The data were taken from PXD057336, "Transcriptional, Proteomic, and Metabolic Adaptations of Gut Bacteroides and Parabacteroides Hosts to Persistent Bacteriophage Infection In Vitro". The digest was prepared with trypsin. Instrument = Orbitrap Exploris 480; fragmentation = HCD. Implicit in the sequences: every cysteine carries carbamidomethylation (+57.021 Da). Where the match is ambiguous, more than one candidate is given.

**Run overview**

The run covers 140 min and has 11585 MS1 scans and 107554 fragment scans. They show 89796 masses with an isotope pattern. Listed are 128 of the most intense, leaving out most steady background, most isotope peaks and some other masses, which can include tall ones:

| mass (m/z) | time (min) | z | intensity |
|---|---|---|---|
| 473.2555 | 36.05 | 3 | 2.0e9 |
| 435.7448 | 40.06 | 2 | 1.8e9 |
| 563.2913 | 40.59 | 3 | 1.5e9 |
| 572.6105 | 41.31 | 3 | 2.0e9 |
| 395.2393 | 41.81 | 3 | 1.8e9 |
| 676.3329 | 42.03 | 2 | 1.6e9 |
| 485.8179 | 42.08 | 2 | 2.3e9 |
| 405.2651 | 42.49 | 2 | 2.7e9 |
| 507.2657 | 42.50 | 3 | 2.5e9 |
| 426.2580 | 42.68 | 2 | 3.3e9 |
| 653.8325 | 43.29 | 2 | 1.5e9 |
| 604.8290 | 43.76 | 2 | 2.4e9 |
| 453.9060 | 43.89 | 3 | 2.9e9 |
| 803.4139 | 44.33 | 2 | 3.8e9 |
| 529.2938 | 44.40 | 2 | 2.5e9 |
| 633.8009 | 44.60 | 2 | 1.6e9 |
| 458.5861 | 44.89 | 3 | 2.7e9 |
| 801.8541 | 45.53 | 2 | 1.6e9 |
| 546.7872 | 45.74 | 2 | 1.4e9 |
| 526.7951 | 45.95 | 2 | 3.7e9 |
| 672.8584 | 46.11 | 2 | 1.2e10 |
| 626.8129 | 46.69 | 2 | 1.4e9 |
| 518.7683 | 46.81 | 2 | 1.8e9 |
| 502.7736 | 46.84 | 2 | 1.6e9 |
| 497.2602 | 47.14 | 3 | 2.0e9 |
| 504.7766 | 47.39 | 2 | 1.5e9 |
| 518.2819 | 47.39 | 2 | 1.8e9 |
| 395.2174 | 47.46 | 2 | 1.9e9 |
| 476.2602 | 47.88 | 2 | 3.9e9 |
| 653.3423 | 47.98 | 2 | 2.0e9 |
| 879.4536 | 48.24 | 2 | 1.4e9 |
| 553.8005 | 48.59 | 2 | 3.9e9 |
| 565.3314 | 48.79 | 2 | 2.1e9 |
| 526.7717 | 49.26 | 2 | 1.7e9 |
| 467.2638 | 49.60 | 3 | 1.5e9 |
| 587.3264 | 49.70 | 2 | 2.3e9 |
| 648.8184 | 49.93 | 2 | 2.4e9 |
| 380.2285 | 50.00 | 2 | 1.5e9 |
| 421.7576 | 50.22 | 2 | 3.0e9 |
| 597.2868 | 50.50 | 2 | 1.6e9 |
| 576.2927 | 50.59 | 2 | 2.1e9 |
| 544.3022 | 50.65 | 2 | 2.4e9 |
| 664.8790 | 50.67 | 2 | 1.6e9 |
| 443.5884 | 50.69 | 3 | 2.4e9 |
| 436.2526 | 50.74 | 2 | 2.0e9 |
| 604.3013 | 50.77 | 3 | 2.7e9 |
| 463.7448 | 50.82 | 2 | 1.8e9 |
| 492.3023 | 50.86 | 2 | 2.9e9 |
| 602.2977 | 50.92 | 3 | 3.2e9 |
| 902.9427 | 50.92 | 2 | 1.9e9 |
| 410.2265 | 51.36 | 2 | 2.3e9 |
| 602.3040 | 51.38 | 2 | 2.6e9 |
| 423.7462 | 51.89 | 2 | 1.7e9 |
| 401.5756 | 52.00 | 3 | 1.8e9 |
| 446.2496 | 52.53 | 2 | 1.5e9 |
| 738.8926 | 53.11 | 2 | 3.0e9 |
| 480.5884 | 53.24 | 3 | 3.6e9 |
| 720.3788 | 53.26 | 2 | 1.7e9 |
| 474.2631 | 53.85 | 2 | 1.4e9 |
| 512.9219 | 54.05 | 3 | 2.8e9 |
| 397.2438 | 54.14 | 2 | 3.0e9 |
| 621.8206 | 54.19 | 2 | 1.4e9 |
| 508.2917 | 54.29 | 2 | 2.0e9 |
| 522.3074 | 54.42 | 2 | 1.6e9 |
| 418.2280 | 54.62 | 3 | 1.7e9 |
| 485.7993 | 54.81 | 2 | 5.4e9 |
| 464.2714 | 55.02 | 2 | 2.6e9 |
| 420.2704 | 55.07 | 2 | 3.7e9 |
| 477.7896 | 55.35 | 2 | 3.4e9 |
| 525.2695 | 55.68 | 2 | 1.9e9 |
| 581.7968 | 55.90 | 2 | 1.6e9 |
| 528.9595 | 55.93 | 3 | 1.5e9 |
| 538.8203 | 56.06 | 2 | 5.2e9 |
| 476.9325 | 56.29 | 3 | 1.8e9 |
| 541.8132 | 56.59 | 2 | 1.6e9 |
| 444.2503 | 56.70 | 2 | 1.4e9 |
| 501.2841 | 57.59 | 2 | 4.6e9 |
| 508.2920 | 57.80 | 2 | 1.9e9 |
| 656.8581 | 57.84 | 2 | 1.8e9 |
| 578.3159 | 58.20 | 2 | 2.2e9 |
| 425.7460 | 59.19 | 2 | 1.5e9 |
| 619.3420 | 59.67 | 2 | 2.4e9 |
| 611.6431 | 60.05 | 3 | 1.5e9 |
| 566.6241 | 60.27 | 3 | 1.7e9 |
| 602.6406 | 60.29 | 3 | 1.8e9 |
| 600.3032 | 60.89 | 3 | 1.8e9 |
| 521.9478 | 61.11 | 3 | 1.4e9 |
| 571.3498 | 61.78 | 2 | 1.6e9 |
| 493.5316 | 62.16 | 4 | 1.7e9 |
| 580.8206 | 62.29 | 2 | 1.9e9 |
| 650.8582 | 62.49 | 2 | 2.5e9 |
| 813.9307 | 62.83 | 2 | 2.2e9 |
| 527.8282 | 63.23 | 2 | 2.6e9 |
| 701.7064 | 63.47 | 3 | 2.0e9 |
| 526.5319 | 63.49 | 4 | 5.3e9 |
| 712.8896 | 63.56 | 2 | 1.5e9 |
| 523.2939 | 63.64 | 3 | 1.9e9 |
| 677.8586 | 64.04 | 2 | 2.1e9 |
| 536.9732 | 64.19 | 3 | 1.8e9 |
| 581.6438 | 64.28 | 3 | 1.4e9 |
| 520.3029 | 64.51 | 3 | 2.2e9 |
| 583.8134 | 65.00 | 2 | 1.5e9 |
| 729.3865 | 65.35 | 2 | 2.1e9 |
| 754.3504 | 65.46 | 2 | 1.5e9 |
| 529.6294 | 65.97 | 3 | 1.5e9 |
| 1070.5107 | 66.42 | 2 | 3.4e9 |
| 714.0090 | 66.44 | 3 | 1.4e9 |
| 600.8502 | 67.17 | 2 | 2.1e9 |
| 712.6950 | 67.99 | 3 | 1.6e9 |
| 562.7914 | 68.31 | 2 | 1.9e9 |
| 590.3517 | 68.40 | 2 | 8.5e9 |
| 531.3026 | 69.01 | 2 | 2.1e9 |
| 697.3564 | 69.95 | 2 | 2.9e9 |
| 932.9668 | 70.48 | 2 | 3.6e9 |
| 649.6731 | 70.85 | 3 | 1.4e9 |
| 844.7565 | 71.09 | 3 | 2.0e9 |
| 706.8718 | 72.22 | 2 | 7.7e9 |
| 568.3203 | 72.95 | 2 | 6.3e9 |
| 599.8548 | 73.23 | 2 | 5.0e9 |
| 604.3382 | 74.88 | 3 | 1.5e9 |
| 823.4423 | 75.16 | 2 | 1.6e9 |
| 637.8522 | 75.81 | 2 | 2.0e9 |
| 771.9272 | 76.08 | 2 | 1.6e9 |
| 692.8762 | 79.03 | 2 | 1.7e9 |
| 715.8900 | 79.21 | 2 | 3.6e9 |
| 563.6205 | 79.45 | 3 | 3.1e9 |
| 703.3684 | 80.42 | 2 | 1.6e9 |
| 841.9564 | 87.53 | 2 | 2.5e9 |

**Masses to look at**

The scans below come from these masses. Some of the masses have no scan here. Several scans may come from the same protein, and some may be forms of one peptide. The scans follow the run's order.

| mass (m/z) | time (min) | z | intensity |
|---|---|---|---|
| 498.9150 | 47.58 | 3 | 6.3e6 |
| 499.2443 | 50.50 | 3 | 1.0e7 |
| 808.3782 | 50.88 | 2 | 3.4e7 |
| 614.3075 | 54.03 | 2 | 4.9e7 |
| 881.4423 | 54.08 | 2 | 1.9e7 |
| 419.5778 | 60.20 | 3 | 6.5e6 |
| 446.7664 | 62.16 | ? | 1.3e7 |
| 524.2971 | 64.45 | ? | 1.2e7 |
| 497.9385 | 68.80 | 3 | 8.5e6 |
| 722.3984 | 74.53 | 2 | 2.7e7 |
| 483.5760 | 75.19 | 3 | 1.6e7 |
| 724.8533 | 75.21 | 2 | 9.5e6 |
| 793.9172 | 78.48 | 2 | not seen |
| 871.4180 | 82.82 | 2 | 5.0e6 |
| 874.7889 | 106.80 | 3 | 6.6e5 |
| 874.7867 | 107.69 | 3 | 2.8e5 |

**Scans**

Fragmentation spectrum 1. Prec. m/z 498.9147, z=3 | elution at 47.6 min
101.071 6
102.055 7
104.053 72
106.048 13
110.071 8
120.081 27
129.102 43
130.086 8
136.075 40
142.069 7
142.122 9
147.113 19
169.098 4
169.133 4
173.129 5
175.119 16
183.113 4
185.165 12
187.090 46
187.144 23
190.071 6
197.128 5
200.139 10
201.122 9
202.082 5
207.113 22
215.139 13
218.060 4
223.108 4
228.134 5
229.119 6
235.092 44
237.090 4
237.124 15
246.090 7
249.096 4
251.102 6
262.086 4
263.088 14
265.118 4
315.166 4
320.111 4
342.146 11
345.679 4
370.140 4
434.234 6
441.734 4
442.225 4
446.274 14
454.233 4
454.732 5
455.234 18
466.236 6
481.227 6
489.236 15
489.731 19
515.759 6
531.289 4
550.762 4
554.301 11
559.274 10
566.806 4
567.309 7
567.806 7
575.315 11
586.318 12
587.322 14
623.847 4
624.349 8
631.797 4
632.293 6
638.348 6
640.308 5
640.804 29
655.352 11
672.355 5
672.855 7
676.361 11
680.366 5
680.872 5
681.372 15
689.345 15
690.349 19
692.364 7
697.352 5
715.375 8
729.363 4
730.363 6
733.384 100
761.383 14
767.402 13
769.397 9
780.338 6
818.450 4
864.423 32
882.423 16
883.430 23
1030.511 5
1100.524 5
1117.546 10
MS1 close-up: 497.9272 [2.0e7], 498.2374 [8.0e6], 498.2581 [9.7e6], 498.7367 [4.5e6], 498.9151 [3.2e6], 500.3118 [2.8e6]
Proposed sequence: LTYSFNNTVNGHK
Chance of being right: 0.99
Lower-ranked matches: none close
From: Efflux pump membrane transporter BepE (bepE_5, A0A6N2X0J3, Bacteroides intestinalis)
Identified fragments:
mz,ion
110.071,imm H
120.081,imm F
129.102,y1-H2O
130.086,y1-NH3
136.075,imm Y
147.113,y1
187.144,a2
197.128,b2-H2O
215.139,b2
315.166,NTV internal
442.225,y8^2
455.234,y4
515.759,y9^2
550.762,y10-NH3^2
554.301,y5
559.274,y10^2
631.797,y11-H2O^2
632.293,y11-NH3^2
640.804,y11^2
655.352,y6
769.397,y7
883.430,y8
1030.511,y9
1100.524,y10-NH3
1117.546,y10

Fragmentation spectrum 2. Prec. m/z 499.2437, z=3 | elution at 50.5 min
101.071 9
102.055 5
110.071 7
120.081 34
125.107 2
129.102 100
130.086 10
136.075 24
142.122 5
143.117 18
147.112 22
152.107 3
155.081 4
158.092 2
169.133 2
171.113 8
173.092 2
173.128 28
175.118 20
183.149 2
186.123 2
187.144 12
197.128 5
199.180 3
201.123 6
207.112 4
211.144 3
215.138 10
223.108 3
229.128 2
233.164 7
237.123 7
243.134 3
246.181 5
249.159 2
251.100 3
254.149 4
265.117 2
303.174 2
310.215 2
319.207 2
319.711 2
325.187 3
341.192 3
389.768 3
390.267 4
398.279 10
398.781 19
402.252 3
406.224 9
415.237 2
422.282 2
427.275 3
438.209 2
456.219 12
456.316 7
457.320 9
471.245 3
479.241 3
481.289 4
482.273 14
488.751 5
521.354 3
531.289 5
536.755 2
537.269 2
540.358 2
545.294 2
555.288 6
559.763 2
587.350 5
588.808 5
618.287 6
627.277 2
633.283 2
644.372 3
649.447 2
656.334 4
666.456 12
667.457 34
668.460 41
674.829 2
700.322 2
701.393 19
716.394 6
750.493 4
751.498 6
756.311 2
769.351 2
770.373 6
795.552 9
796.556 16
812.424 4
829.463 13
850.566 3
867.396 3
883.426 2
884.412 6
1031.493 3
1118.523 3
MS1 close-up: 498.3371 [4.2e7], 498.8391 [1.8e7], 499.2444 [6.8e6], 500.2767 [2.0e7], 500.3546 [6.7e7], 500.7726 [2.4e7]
Against scan 1, this peptide measures about 0.99 Da heavier. Shared peaks include scan 1's b2 and y1. Moved by the same mass: that scan's y4 to 456.219, y5 to 555.288, y6 to 656.334, y7 to 770.373, y8 to 884.412.
Proposed sequence: LTYSFNNTVN(deam)GHK
Chance of being right: 0.99
Lower-ranked matches: none close
From: Efflux pump membrane transporter BepE (bepE_5, A0A6N2X0J3, Bacteroides intestinalis)
Identified fragments:
mz,ion
110.071,imm H
120.081,imm F
129.102,y1-H2O
130.086,y1-NH3
136.075,imm Y
147.112,y1
187.144,a2
197.128,b2-H2O
215.138,b2
341.192,y3
438.209,y4-H2O
456.219,y4
555.288,y5
559.763,y10^2
656.334,y6
770.373,y7
867.396,y8-NH3
884.412,y8
1031.493,y9
1118.523,y10

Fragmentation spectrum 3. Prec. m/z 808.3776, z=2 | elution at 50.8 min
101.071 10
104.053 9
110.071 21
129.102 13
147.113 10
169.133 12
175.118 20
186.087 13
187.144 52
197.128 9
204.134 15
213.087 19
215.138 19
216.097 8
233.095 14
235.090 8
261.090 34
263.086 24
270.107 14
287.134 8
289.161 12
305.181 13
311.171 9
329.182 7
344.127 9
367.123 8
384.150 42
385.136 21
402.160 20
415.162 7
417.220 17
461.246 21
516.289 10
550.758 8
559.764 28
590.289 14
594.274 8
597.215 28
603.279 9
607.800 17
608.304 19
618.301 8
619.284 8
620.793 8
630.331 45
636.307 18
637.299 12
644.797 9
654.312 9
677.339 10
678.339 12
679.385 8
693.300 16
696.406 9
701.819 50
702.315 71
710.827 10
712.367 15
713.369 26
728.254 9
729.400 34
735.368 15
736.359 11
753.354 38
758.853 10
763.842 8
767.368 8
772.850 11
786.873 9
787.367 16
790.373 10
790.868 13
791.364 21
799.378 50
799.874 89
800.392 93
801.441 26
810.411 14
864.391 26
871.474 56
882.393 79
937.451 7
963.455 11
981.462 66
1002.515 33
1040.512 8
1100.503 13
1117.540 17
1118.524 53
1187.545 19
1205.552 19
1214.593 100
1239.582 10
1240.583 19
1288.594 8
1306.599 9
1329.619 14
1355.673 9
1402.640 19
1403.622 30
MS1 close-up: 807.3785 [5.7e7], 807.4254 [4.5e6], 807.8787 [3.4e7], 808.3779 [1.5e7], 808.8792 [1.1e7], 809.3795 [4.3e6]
Proposed sequence: QGTDPDMAAVNVQNR
Chance of being right: 0.99
Lower-ranked matches: none close
From: Efflux pump membrane transporter BepE (bepE_5, A0A6N2X0J3, Bacteroides intestinalis)
Identified fragments:
mz,ion
101.071,a1
104.053,imm M
175.118,y1
186.087,b2
270.107,b3-NH3
287.134,b3
289.161,y2
344.127,PDM internal
384.150,b4-H2O
385.136,b4-NH3
402.160,b4
415.162,PDMA internal
417.220,y3
516.289,y4
550.758,y10-NH3^2
597.215,b6-NH3
607.800,y11^2
608.304,y11^2 isotope
630.331,y5
712.367,y6-NH3
728.254,b7-NH3
729.400,y6
799.378,p-H2O^2
799.874,p-H2O^2 isotope
871.474,y8
1002.515,y9
1117.540,y10
1214.593,y11
1329.619,y12

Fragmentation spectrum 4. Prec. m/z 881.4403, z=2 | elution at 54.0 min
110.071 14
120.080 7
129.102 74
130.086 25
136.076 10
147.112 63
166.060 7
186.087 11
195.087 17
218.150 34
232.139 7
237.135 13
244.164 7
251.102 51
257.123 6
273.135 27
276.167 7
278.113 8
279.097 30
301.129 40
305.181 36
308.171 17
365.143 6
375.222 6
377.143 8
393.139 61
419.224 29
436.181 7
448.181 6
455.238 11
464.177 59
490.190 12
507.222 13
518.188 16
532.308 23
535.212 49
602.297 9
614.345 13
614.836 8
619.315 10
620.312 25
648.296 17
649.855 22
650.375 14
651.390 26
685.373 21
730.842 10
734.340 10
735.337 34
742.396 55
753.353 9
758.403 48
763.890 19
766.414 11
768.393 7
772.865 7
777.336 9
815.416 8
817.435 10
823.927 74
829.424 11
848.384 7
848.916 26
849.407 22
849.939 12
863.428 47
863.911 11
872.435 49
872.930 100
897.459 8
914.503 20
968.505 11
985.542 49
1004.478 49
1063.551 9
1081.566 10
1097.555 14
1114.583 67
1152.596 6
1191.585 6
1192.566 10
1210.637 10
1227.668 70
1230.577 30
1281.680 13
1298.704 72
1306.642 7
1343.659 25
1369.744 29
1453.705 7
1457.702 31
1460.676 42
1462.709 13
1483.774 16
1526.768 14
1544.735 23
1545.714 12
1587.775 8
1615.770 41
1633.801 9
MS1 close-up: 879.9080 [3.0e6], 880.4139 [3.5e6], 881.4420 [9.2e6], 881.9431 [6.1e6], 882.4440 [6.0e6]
Proposed sequence: DYNAALEARPEINSAK
Chance of being right: 0.99
Lower-ranked matches: none close
From: Efflux pump membrane transporter BepE (bepE_5, A0A6N2X0J3, Bacteroides intestinalis)
Identified fragments:
mz,ion
129.102,y1-H2O
130.086,y1-NH3
136.076,imm Y
147.112,y1
186.087,NA internal
218.150,y2
251.102,a2
257.123,NAA internal
278.113,YN internal
279.097,b2
305.181,y3
365.143,a3
393.139,b3
419.224,y4
436.181,a4
464.177,b4
507.222,a5
518.188,b5-NH3
532.308,y5
535.212,b5
648.296,b6
649.855,y12^2
685.373,y13^2
742.396,y14^2
758.403,y7
772.865,b14^2
777.336,b7
815.416,y15-NH3^2
823.927,y15^2
848.384,b8
872.435,p-H2O^2
872.930,p-NH3^2
914.503,y8
985.542,y9
1004.478,b9
1097.555,y10-NH3
1114.583,y10
1210.637,y11-NH3
1227.668,y11
1230.577,b11
1281.680,y12-NH3
1298.704,y12
1343.659,b12
1369.744,y13
1457.702,b13
1483.774,y14
1544.735,b14
1587.775,a15
1615.770,b15

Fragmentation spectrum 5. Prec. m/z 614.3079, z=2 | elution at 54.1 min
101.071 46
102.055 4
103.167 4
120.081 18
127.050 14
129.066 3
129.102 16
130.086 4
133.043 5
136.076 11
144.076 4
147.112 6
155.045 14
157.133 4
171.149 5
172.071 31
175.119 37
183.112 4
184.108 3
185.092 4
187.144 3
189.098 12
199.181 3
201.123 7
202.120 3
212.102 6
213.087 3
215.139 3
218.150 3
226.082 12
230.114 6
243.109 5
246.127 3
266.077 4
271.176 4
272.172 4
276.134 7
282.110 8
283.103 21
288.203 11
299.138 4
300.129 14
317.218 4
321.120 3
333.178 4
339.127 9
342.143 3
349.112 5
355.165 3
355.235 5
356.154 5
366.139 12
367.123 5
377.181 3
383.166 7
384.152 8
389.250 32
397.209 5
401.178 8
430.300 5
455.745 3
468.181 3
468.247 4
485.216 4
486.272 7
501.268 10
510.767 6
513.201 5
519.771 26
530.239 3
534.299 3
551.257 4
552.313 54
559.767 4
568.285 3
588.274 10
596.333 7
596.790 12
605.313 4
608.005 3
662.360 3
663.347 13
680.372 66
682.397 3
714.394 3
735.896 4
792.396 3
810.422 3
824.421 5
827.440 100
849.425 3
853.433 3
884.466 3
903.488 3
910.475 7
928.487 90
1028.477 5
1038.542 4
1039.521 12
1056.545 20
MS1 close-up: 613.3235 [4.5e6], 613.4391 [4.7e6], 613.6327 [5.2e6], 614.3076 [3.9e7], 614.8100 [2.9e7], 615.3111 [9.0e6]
Proposed sequence: GNQTFQYTIR
Chance of being right: 0.99
Lower-ranked matches: none close
From: Efflux pump membrane transporter BepE (bepE_5, A0A6N2X0J3, Bacteroides intestinalis)
Identified fragments:
mz,ion
101.071,imm Q
120.081,imm F
136.076,imm Y
144.076,a2
155.045,b2-NH3
172.071,b2
175.119,y1
187.144,TI-CO internal
202.120,QT-CO internal
212.102,QT-H2O internal
215.139,TI internal
230.114,QT internal
243.109,NQ internal
271.176,y2-NH3
276.134,FQ internal
283.103,b3-NH3
288.203,y2
300.129,b3
377.181,QTF internal
383.166,b4-H2O
384.152,b4-NH3
389.250,y3
401.178,b4
455.745,y7-H2O^2
519.771,y8-H2O^2
530.239,b5-H2O
534.299,y4-H2O
552.313,y4
662.360,y5-H2O
663.347,y5-NH3
680.372,y5
827.440,y6
910.475,y7-H2O
928.487,y7
1038.542,y8-H2O
1039.521,y8-NH3
1056.545,y8

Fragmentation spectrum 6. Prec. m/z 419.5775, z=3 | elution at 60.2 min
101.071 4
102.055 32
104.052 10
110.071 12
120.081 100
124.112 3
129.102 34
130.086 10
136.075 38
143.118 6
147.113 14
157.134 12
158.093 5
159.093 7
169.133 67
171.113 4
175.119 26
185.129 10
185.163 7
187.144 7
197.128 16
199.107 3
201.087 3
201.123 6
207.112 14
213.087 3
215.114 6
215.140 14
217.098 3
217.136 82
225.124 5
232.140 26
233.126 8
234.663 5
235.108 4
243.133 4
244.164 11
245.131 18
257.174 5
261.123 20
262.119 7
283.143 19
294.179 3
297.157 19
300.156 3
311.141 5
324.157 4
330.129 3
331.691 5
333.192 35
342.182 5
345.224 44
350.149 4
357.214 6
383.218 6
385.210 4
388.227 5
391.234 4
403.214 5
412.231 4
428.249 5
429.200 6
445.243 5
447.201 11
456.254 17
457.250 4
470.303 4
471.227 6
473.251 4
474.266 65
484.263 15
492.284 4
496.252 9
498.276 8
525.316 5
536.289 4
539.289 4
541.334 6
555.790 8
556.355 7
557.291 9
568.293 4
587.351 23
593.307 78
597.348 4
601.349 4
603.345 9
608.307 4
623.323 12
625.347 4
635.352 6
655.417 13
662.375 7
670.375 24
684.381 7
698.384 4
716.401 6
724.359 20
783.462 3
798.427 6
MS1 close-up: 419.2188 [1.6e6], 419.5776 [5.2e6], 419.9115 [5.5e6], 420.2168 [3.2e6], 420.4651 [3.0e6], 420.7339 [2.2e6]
Proposed sequence: LKDIAEIELGR
Chance of being right: 0.99
Lower-ranked matches: none close
From: Efflux pump membrane transporter BepE (bepE_5, A0A6N2X0J3, Bacteroides intestinalis)
Identified fragments:
mz,ion
102.055,imm E
158.093,y1-NH3
175.119,y1
215.114,y2-NH3
232.140,y2
294.179,y5^2
300.156,DIA internal
345.224,y3
357.214,b3
385.210,y7-H2O^2
428.249,KDIA internal
429.200,DIAE internal
456.254,y4-H2O
470.303,b4
474.266,y4
541.334,b5
587.351,y5
670.375,b6
698.384,y6-H2O
716.401,y6
783.462,b7

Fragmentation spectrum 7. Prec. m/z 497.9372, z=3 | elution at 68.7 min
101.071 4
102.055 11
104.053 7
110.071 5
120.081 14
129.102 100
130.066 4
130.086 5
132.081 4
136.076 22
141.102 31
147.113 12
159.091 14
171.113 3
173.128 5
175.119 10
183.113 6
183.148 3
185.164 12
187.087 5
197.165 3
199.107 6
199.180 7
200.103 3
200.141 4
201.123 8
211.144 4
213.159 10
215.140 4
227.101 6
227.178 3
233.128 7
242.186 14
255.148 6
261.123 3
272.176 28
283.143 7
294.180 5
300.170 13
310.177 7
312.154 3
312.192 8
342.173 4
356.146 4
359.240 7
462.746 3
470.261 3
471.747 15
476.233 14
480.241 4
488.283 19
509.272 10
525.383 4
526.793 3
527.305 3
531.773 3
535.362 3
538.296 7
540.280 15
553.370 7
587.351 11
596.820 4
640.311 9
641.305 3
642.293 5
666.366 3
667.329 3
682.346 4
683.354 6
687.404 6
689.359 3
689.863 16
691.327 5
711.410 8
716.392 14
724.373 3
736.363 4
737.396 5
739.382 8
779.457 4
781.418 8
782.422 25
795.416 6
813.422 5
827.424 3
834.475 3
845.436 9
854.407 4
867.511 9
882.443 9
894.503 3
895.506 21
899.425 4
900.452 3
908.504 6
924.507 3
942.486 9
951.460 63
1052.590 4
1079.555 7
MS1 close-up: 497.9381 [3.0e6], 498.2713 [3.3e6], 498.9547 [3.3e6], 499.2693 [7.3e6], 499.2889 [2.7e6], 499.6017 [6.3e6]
Proposed sequence: IWLKPDVMAQYK
Chance of being right: 0.99
Lower-ranked matches: none close
From: Efflux pump membrane transporter BepE (bepE_5, A0A6N2X0J3, Bacteroides intestinalis)
Identified fragments:
mz,ion
101.071,imm Q
104.053,imm M
129.102,y1-H2O
130.086,y1-NH3
136.076,imm Y
147.113,y1
159.091,imm W
272.176,a2
300.170,b2
310.177,y2
312.154,PDV internal
476.233,y8^2
509.272,y4
531.773,y9-NH3^2
540.280,y9^2
596.820,y10^2
640.311,y5
642.293,PDVMAQ internal
689.863,y11^2
739.382,y6
854.407,y7
951.460,y8
1079.555,y9

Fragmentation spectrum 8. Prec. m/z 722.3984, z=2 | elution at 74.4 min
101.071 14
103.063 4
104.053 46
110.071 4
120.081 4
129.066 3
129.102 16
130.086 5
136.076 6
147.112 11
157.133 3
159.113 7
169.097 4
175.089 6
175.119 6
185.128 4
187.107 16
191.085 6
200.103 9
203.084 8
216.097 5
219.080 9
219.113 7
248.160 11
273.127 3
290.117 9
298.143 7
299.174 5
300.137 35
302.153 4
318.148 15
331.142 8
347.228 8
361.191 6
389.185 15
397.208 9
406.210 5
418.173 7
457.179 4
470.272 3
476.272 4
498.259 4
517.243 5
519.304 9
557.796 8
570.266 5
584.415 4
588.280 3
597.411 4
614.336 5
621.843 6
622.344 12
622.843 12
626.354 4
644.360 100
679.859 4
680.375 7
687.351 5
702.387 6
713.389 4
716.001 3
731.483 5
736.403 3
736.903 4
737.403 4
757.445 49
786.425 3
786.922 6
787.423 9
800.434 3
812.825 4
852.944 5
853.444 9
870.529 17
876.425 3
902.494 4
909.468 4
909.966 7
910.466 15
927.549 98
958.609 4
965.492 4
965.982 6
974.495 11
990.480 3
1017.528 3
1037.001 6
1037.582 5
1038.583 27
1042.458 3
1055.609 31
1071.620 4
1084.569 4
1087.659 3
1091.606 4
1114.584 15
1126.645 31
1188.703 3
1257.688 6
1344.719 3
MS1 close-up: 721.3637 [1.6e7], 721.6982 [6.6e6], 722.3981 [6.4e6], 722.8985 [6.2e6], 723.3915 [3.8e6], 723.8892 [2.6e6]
Proposed sequence: VSMAQGLLPAEVTK
Chance of being right: 0.99
Lower-ranked matches: none close
From: Efflux pump membrane transporter BepE (bepE_5, A0A6N2X0J3, Bacteroides intestinalis)
Identified fragments:
mz,ion
101.071,imm Q
104.053,imm M
129.102,y1-H2O
130.086,y1-NH3
147.112,y1
159.113,a2
169.097,b2-H2O
175.089,MA-CO internal
187.107,b2
191.085,SM-CO internal
200.103,AQ internal
203.084,MA internal
219.080,SM internal
248.160,y2
290.117,SMA internal
299.174,QGL internal
300.137,b3-H2O
318.148,b3
331.142,MAQ internal
347.228,y3
361.191,a4
389.185,b4
397.208,PAEV internal
418.173,SMAQ internal
476.272,y4
498.259,PAEVT internal
517.243,b5
519.304,y10-H2O^2
626.354,y6-H2O
644.360,y6
687.351,b7
713.389,p-H2O^2
757.445,y7
800.434,b8
870.529,y8
927.549,y9
1038.583,y10-NH3
1055.609,y10
1126.645,y11
1257.688,y12
1344.719,y13

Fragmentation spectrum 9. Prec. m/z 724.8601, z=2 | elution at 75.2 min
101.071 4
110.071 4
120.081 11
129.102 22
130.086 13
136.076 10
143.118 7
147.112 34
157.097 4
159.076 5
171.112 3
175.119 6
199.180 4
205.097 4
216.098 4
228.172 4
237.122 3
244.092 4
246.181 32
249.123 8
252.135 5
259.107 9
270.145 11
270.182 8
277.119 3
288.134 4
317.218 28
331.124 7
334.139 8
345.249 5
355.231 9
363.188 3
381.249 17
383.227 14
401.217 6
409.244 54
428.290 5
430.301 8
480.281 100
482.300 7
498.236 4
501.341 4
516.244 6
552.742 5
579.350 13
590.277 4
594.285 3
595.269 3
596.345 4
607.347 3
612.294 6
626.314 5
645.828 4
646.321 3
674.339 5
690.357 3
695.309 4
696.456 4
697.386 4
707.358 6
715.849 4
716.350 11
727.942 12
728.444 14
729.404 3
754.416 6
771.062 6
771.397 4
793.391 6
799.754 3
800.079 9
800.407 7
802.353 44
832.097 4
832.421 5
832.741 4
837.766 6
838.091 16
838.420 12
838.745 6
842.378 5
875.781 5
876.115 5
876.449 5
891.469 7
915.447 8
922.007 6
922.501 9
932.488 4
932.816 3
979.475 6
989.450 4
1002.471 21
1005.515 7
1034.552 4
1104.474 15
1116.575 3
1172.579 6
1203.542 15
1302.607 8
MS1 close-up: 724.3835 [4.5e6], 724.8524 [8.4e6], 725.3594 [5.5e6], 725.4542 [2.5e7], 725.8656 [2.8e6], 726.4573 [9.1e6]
Proposed sequence: TGGDLNHFFDVVK
Chance of being right: 0.99
Lower-ranked matches: none close
From: Efflux pump membrane transporter BepE (bepE_5, A0A6N2X0J3, Bacteroides intestinalis)
Identified fragments:
mz,ion
110.071,imm H
120.081,imm F
129.102,y1-H2O
130.086,y1-NH3
147.112,y1
159.076,b2
216.098,b3
228.172,y2-H2O
246.181,y2
331.124,b4
345.249,y3
552.742,b10^2
607.347,y5
645.828,y11^2
674.339,y12^2
695.309,b7
715.849,p-H2O^2
716.350,p-NH3^2
754.416,y6
842.378,b8
891.469,y7
989.450,b9
1005.515,y8
1104.474,b10
1203.542,b11
1302.607,b12
Probable co-eluting peptide: EFGISIPDDQAEK, charge 2, m/z 724.85; its peaks: b2 277.119, b3 334.139, y5 590.277, y7 802.353, y8 915.447, y9 1002.471, y11 1172.579

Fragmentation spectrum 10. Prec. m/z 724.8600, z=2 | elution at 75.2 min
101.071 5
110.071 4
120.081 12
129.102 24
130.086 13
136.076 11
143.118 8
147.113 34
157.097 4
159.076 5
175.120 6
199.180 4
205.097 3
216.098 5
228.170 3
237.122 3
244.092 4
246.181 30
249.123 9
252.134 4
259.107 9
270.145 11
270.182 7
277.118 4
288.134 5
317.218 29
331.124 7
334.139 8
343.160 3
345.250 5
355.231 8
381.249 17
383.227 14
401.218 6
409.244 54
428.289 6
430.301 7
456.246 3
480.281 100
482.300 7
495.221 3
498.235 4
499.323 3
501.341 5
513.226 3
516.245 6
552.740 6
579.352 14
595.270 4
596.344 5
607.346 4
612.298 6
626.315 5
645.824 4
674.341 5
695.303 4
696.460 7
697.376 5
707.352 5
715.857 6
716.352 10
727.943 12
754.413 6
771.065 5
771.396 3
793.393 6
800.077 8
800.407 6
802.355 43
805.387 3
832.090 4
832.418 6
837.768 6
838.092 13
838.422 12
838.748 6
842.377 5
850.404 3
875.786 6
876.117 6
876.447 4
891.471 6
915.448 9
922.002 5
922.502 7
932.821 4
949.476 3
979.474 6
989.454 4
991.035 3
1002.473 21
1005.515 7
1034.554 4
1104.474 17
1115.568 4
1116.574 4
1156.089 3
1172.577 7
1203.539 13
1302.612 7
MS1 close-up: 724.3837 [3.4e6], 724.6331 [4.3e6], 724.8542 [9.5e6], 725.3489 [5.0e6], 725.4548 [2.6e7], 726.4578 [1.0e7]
Same precursor as scan 9 and at about the same time. Shared peaks include that scan's y2, y3, y5, y6, y7, y8, y11^2 and y12^2.
Proposed sequence: TGGDLNHFFDVVK
Chance of being right: 0.99
Lower-ranked matches: none close
From: Efflux pump membrane transporter BepE (bepE_5, A0A6N2X0J3, Bacteroides intestinalis)
Identified fragments:
mz,ion
110.071,imm H
120.081,imm F
129.102,y1-H2O
130.086,y1-NH3
147.113,y1
159.076,b2
216.098,b3
228.170,y2-H2O
246.181,y2
331.124,b4
343.160,DLN internal
345.250,y3
552.740,b10^2
607.346,y5
645.824,y11^2
674.341,y12^2
695.303,b7
715.857,p-H2O^2
716.352,p-NH3^2
754.413,y6
842.377,b8
891.471,y7
989.454,b9
1005.515,y8
1104.474,b10
1203.539,b11
1302.612,b12
Probable co-eluting peptide: EFGISIPDDQAEK, charge 2, m/z 724.85; its peaks: b2 277.118, b3 334.139, y7 802.355, y9 1002.473, y11 1172.577

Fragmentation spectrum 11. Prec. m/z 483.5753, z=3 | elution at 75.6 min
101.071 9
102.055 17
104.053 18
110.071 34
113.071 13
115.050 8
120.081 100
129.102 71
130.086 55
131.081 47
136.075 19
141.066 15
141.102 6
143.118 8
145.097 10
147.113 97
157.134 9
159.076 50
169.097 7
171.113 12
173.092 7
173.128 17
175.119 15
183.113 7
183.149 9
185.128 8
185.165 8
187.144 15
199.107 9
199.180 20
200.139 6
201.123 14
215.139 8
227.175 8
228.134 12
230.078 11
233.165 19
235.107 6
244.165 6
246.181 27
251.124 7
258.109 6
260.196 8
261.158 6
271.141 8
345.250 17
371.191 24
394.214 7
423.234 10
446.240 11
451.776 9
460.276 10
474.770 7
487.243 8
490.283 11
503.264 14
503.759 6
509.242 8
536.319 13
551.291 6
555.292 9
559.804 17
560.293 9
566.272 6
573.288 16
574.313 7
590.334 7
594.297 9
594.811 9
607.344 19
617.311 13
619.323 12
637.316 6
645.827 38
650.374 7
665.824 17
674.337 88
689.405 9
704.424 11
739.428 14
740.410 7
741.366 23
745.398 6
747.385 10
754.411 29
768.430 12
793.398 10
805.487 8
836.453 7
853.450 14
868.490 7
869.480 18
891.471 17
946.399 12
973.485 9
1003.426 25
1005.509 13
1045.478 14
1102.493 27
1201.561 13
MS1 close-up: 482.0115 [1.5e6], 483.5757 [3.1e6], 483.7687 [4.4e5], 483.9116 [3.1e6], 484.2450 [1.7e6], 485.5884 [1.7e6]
Same neutral mass as scan 10, in a different charge state and at about the same time. The peaks in common include that scan's y2, y3, y5, y6, y7, y8, y11^2 and y12^2.
Proposed sequence: TGGDLNHFFDVVK
Chance of being right: 0.99
Lower-ranked matches: none close
From: Efflux pump membrane transporter BepE (bepE_5, A0A6N2X0J3, Bacteroides intestinalis)
Identified fragments:
mz,ion
110.071,imm H
115.050,GG internal
120.081,imm F
129.102,y1-H2O
130.086,y1-NH3
131.081,a2
141.066,b2-H2O
147.113,y1
159.076,b2
173.128,y3^2
200.139,LN-CO internal
228.134,LN internal
230.078,GGD internal
246.181,y2
345.250,y3
446.240,y7^2
460.276,y4
503.264,y8^2
509.242,FFDV internal
551.291,y9-NH3^2
559.804,y9^2
607.344,y5
617.311,y10^2
637.316,y11-NH3^2
645.827,y11^2
665.824,y12-NH3^2
674.337,y12^2
754.411,y6
891.471,y7
1005.509,y8

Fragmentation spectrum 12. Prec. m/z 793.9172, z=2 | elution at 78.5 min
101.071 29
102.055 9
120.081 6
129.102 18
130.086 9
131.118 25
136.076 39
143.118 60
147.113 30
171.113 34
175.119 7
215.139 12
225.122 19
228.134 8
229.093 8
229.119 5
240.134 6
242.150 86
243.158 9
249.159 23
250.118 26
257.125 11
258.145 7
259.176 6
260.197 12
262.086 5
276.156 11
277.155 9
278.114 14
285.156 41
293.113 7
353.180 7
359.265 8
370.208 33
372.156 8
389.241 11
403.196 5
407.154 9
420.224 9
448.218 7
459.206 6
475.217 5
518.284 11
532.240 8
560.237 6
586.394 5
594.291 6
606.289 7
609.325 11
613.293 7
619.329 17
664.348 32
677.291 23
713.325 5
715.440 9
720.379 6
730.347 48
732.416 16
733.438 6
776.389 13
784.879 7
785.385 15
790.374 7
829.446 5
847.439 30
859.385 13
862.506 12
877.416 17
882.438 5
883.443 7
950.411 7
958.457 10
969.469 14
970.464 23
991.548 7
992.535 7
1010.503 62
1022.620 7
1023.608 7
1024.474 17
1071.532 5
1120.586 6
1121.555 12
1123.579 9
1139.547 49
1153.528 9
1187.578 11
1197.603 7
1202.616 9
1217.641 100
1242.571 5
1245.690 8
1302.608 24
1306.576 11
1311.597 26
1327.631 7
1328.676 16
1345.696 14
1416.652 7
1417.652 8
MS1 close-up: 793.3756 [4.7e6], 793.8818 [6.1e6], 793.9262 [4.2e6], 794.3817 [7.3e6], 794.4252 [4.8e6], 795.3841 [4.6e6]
Proposed sequence: LQQPEEFENIVIK
Chance of being right: 0.90
Lower-ranked matches: none close
From: Efflux pump membrane transporter BepE (bepE_5, A0A6N2X0J3, Bacteroides intestinalis)
Identified fragments:
mz,ion
101.071,imm Q
102.055,imm E
120.081,imm F
129.102,y1-H2O
130.086,y1-NH3
147.113,y1
225.122,b2-NH3
242.150,b2
260.197,y2
353.180,b3-NH3
359.265,y3
370.208,b3
586.394,y5
609.325,y10^2
664.348,y11-H2O^2
715.440,y6
862.506,y7
991.548,y8
1120.586,y9
1217.641,y10
1328.676,y11-NH3
1345.696,y11
Probable co-eluting peptide: GLNYEYDLTEIEK, charge 2, m/z 793.88; its peaks: b2 171.113, y2 276.156, b3 285.156, y3 389.241, b4 448.218, y4 518.284, y5 619.329, y6 732.416, y7 847.439, y8 1010.503, y9 1139.547, y10 1302.608, y11 1416.652

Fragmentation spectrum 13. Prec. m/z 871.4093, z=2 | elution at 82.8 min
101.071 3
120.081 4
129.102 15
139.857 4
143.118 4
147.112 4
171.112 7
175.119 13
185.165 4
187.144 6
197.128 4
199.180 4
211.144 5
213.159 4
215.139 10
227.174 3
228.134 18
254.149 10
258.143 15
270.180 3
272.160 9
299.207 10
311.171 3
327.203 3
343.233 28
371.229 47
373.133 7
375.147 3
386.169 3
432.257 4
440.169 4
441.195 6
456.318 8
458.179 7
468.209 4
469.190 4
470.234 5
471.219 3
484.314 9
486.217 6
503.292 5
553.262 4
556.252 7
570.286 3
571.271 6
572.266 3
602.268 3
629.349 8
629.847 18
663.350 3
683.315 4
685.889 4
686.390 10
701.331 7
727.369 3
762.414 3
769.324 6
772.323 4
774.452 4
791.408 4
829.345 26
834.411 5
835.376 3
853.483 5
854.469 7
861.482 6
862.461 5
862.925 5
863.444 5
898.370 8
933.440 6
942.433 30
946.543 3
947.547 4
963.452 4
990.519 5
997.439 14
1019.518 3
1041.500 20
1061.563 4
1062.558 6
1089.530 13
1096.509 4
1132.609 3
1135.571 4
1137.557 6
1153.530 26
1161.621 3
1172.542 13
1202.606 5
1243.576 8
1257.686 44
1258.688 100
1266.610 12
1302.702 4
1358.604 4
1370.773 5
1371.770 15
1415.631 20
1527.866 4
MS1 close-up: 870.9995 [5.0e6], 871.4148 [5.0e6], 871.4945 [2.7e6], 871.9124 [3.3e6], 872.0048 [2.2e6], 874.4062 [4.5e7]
Proposed sequence: VAGVGDAMVLGTDYSMR
Chance of being right: 0.90
Lower-ranked matches: none close
From: Efflux pump membrane transporter BepE (bepE_5, A0A6N2X0J3, Bacteroides intestinalis)
Identified fragments:
mz,ion
143.118,a2
171.112,b2
175.119,y1
228.134,b3
270.180,VLG internal
299.207,a4
327.203,b4
556.252,y4
570.286,b7
683.315,b8-H2O
701.331,b8
772.323,y6
829.345,y7
942.433,y8
1041.500,y9
1172.542,y10
1243.576,y11
1358.604,y12
1415.631,y13
Probable co-eluting peptide: ITGVIPVDLAVEQMKK, charge 2, m/z 871.00; its peaks: y1 147.112, b2 215.139, b3 272.160, b4 371.229, b5 484.314, y5 663.350, y6 762.414, y8 946.543, y9 1061.563, y11 1257.686, y12 1370.773

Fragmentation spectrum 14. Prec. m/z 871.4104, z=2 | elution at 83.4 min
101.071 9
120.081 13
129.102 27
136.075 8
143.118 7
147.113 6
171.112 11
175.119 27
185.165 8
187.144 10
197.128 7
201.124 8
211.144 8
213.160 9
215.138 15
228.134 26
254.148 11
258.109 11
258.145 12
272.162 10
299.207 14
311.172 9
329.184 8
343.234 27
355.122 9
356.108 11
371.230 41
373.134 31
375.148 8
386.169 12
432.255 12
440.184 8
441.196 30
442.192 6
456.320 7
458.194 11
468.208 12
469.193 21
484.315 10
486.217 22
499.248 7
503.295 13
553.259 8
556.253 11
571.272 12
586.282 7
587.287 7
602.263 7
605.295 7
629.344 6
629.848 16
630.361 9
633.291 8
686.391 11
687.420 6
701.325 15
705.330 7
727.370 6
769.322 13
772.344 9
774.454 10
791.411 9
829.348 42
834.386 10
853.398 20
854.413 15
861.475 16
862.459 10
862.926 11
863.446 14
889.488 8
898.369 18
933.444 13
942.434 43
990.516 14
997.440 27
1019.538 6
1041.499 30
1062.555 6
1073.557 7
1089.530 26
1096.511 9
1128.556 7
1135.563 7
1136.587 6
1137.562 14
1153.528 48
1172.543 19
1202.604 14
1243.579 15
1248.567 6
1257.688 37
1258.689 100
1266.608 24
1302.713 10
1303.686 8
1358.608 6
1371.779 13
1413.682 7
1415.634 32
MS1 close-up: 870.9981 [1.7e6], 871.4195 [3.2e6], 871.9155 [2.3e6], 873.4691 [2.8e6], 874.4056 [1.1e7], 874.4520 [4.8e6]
The same precursor as scan 13. Recurring here: scan 13's y4, y7, y8, y9, y10, y11, y12 and y13.
Proposed sequence: VAGVGDAMVLGTDYSMR
Chance of being right: 0.90
Lower-ranked matches: none close
From: Efflux pump membrane transporter BepE (bepE_5, A0A6N2X0J3, Bacteroides intestinalis)
Identified fragments:
mz,ion
136.075,imm Y
143.118,a2
171.112,b2
175.119,y1
228.134,b3
254.148,LGT-H2O internal
272.162,LGT internal
371.230,VLGT internal
499.248,b6
556.253,y4
701.325,b8
829.348,y7
942.434,y8
1041.499,y9
1172.543,y10
1243.579,y11
1358.608,y12
1415.634,y13
Probable co-eluting peptide: ITNFEM(ox)ESSALAGLSR, charge 2, m/z 871.42; its peaks: b2 215.138, b3 329.184, y4 432.255, y5 503.295, b5 605.295, y9 861.475, y10 990.516, y11 1137.562

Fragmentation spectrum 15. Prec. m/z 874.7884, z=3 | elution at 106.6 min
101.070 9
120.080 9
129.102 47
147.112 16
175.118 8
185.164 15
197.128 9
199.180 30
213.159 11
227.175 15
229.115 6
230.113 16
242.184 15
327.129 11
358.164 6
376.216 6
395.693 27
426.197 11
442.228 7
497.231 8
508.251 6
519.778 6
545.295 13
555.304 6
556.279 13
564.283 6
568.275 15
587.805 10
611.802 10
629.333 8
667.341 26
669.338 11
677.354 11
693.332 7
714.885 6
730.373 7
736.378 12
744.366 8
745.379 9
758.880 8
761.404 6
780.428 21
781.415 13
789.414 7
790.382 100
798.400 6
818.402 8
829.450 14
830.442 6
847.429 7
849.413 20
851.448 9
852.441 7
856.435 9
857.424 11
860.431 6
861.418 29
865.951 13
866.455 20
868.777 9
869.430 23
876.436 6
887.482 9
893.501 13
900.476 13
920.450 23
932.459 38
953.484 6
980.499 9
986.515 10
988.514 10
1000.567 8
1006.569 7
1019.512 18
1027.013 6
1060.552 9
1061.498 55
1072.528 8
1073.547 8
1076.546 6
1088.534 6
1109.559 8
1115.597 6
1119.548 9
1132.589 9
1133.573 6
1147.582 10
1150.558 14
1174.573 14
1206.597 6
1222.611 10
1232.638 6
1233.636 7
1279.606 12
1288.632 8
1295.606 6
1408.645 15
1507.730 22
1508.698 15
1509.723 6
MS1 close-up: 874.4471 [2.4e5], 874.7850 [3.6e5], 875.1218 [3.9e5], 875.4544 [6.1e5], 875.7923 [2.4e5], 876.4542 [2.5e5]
Proposed sequence: LIPNDVAAVLAEQNIEAAPGQFGER
Chance of being right: 0.90
Lower-ranked matches: none close
From: Efflux pump membrane transporter BepE (bepE_5, A0A6N2X0J3, Bacteroides intestinalis)
Identified fragments:
mz,ion
101.070,imm Q
120.080,imm F
175.118,y1
199.180,a2
227.175,b2
327.129,PND internal
395.693,y7^2
426.197,PNDV internal
442.228,LAEQ internal
497.231,PNDVA internal
508.251,y4
568.275,PNDVAA internal
587.805,y11^2
693.332,y6
790.382,y7
856.435,y16-H2O^2
861.418,y8
868.777,p-H2O^3
893.501,b9
932.459,y9
1027.013,y20-NH3^2
1061.498,y10
1174.573,y11
1288.632,y12
Probable co-eluting peptide: IKVEEMVAGDIGCTVK, charge 2, m/z 874.95; its peaks: y1 147.112, b2 242.184, y5 564.283, b7 829.450, y8 849.413, y9 920.450, y10 1019.512, b10 1072.528, y11 1150.558, y12 1279.606, y13 1408.645

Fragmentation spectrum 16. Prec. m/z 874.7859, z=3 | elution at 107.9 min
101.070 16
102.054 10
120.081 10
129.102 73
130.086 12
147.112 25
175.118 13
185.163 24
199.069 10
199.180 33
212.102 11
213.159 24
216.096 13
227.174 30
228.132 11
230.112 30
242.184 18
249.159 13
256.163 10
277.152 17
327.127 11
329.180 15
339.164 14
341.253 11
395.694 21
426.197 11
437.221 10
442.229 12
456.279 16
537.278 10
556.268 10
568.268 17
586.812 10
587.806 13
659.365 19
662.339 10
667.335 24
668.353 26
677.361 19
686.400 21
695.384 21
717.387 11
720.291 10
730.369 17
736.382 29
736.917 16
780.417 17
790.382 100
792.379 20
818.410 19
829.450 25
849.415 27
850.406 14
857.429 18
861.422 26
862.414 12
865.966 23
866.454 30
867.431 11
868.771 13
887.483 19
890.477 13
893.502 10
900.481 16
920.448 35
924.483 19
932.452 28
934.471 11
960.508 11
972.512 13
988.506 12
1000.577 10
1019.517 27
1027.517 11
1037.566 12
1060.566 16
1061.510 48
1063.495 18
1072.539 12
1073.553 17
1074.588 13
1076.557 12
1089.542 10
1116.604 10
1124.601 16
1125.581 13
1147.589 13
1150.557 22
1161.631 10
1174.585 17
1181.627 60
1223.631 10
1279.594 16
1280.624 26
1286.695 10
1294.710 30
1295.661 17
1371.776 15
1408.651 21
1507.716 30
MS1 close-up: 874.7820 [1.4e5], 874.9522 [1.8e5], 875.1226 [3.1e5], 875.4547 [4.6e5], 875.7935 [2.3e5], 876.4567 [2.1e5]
The same precursor as scan 15. Recurring here: scan 15's y1, y7, y7^2, y8, y9, y10, y11 and y11^2.
Proposed sequence: LIPNDVAAVLAEQNIEAAPGQFGER
Chance of being right: 0.90
Lower-ranked matches: none close
From: Efflux pump membrane transporter BepE (bepE_5, A0A6N2X0J3, Bacteroides intestinalis)
Identified fragments:
mz,ion
101.070,imm Q
102.054,imm E
120.081,imm F
175.118,y1
199.180,a2
227.174,b2
395.694,y7^2
587.806,y11^2
790.382,y7
861.422,y8
868.771,p-H2O^3
893.502,b9
932.452,y9
1061.510,y10
1174.585,y11
Probable co-eluting peptide: IKVEEMVAGDIGCTVK, charge 2, m/z 874.95; its peaks: y1 147.112, b2 242.184, b3 341.253, y6 677.361, b7 829.450, y8 849.415, b8 900.481, y9 920.448, y10 1019.517, y11 1150.557, y12 1279.594, y14 1507.716

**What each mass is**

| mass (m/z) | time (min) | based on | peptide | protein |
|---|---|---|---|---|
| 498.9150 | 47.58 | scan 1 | LTYSFNNTVNGHK | Efflux pump membrane transporter BepE (A0A6N2X0J3) |
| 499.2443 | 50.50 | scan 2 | LTYSFNNTVN(deam)GHK | Efflux pump membrane transporter BepE (A0A6N2X0J3) |
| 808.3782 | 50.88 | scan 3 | QGTDPDMAAVNVQNR | Efflux pump membrane transporter BepE (A0A6N2X0J3) |
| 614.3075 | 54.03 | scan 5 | GNQTFQYTIR | Efflux pump membrane transporter BepE (A0A6N2X0J3) |
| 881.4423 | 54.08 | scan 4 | DYNAALEARPEINSAK | Efflux pump membrane transporter BepE (A0A6N2X0J3) |
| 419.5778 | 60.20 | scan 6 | LKDIAEIELGR | Efflux pump membrane transporter BepE (A0A6N2X0J3) |
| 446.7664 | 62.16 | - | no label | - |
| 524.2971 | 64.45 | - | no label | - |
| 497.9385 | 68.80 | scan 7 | IWLKPDVMAQYK | Efflux pump membrane transporter BepE (A0A6N2X0J3) |
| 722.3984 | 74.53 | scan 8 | VSMAQGLLPAEVTK | Efflux pump membrane transporter BepE (A0A6N2X0J3) |
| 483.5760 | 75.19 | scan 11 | TGGDLNHFFDVVK | Efflux pump membrane transporter BepE (A0A6N2X0J3) |
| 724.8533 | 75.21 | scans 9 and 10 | TGGDLNHFFDVVK | Efflux pump membrane transporter BepE (A0A6N2X0J3) |
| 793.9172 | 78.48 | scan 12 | LQQPEEFENIVIK | Efflux pump membrane transporter BepE (A0A6N2X0J3) |
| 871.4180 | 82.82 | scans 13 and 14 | VAGVGDAMVLGTDYSMR | Efflux pump membrane transporter BepE (A0A6N2X0J3) |
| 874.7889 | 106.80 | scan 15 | LIPNDVAAVLAEQNIEAAPGQFGER | Efflux pump membrane transporter BepE (A0A6N2X0J3) |
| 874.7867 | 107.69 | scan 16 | LIPNDVAAVLAEQNIEAAPGQFGER | Efflux pump membrane transporter BepE (A0A6N2X0J3) |

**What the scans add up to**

- Scans 1, 2, 3, 4, 5, 6, 7, 8, 9, 10, 11, 12, 13, 14, 15 and 16: 11 peptides of Efflux pump membrane transporter BepE (bepE_5, A0A6N2X0J3, Bacteroides intestinalis). These scans cover residues 97-125, 170-233, 238-250, 260-283 and 687-715 of its 1070 residues.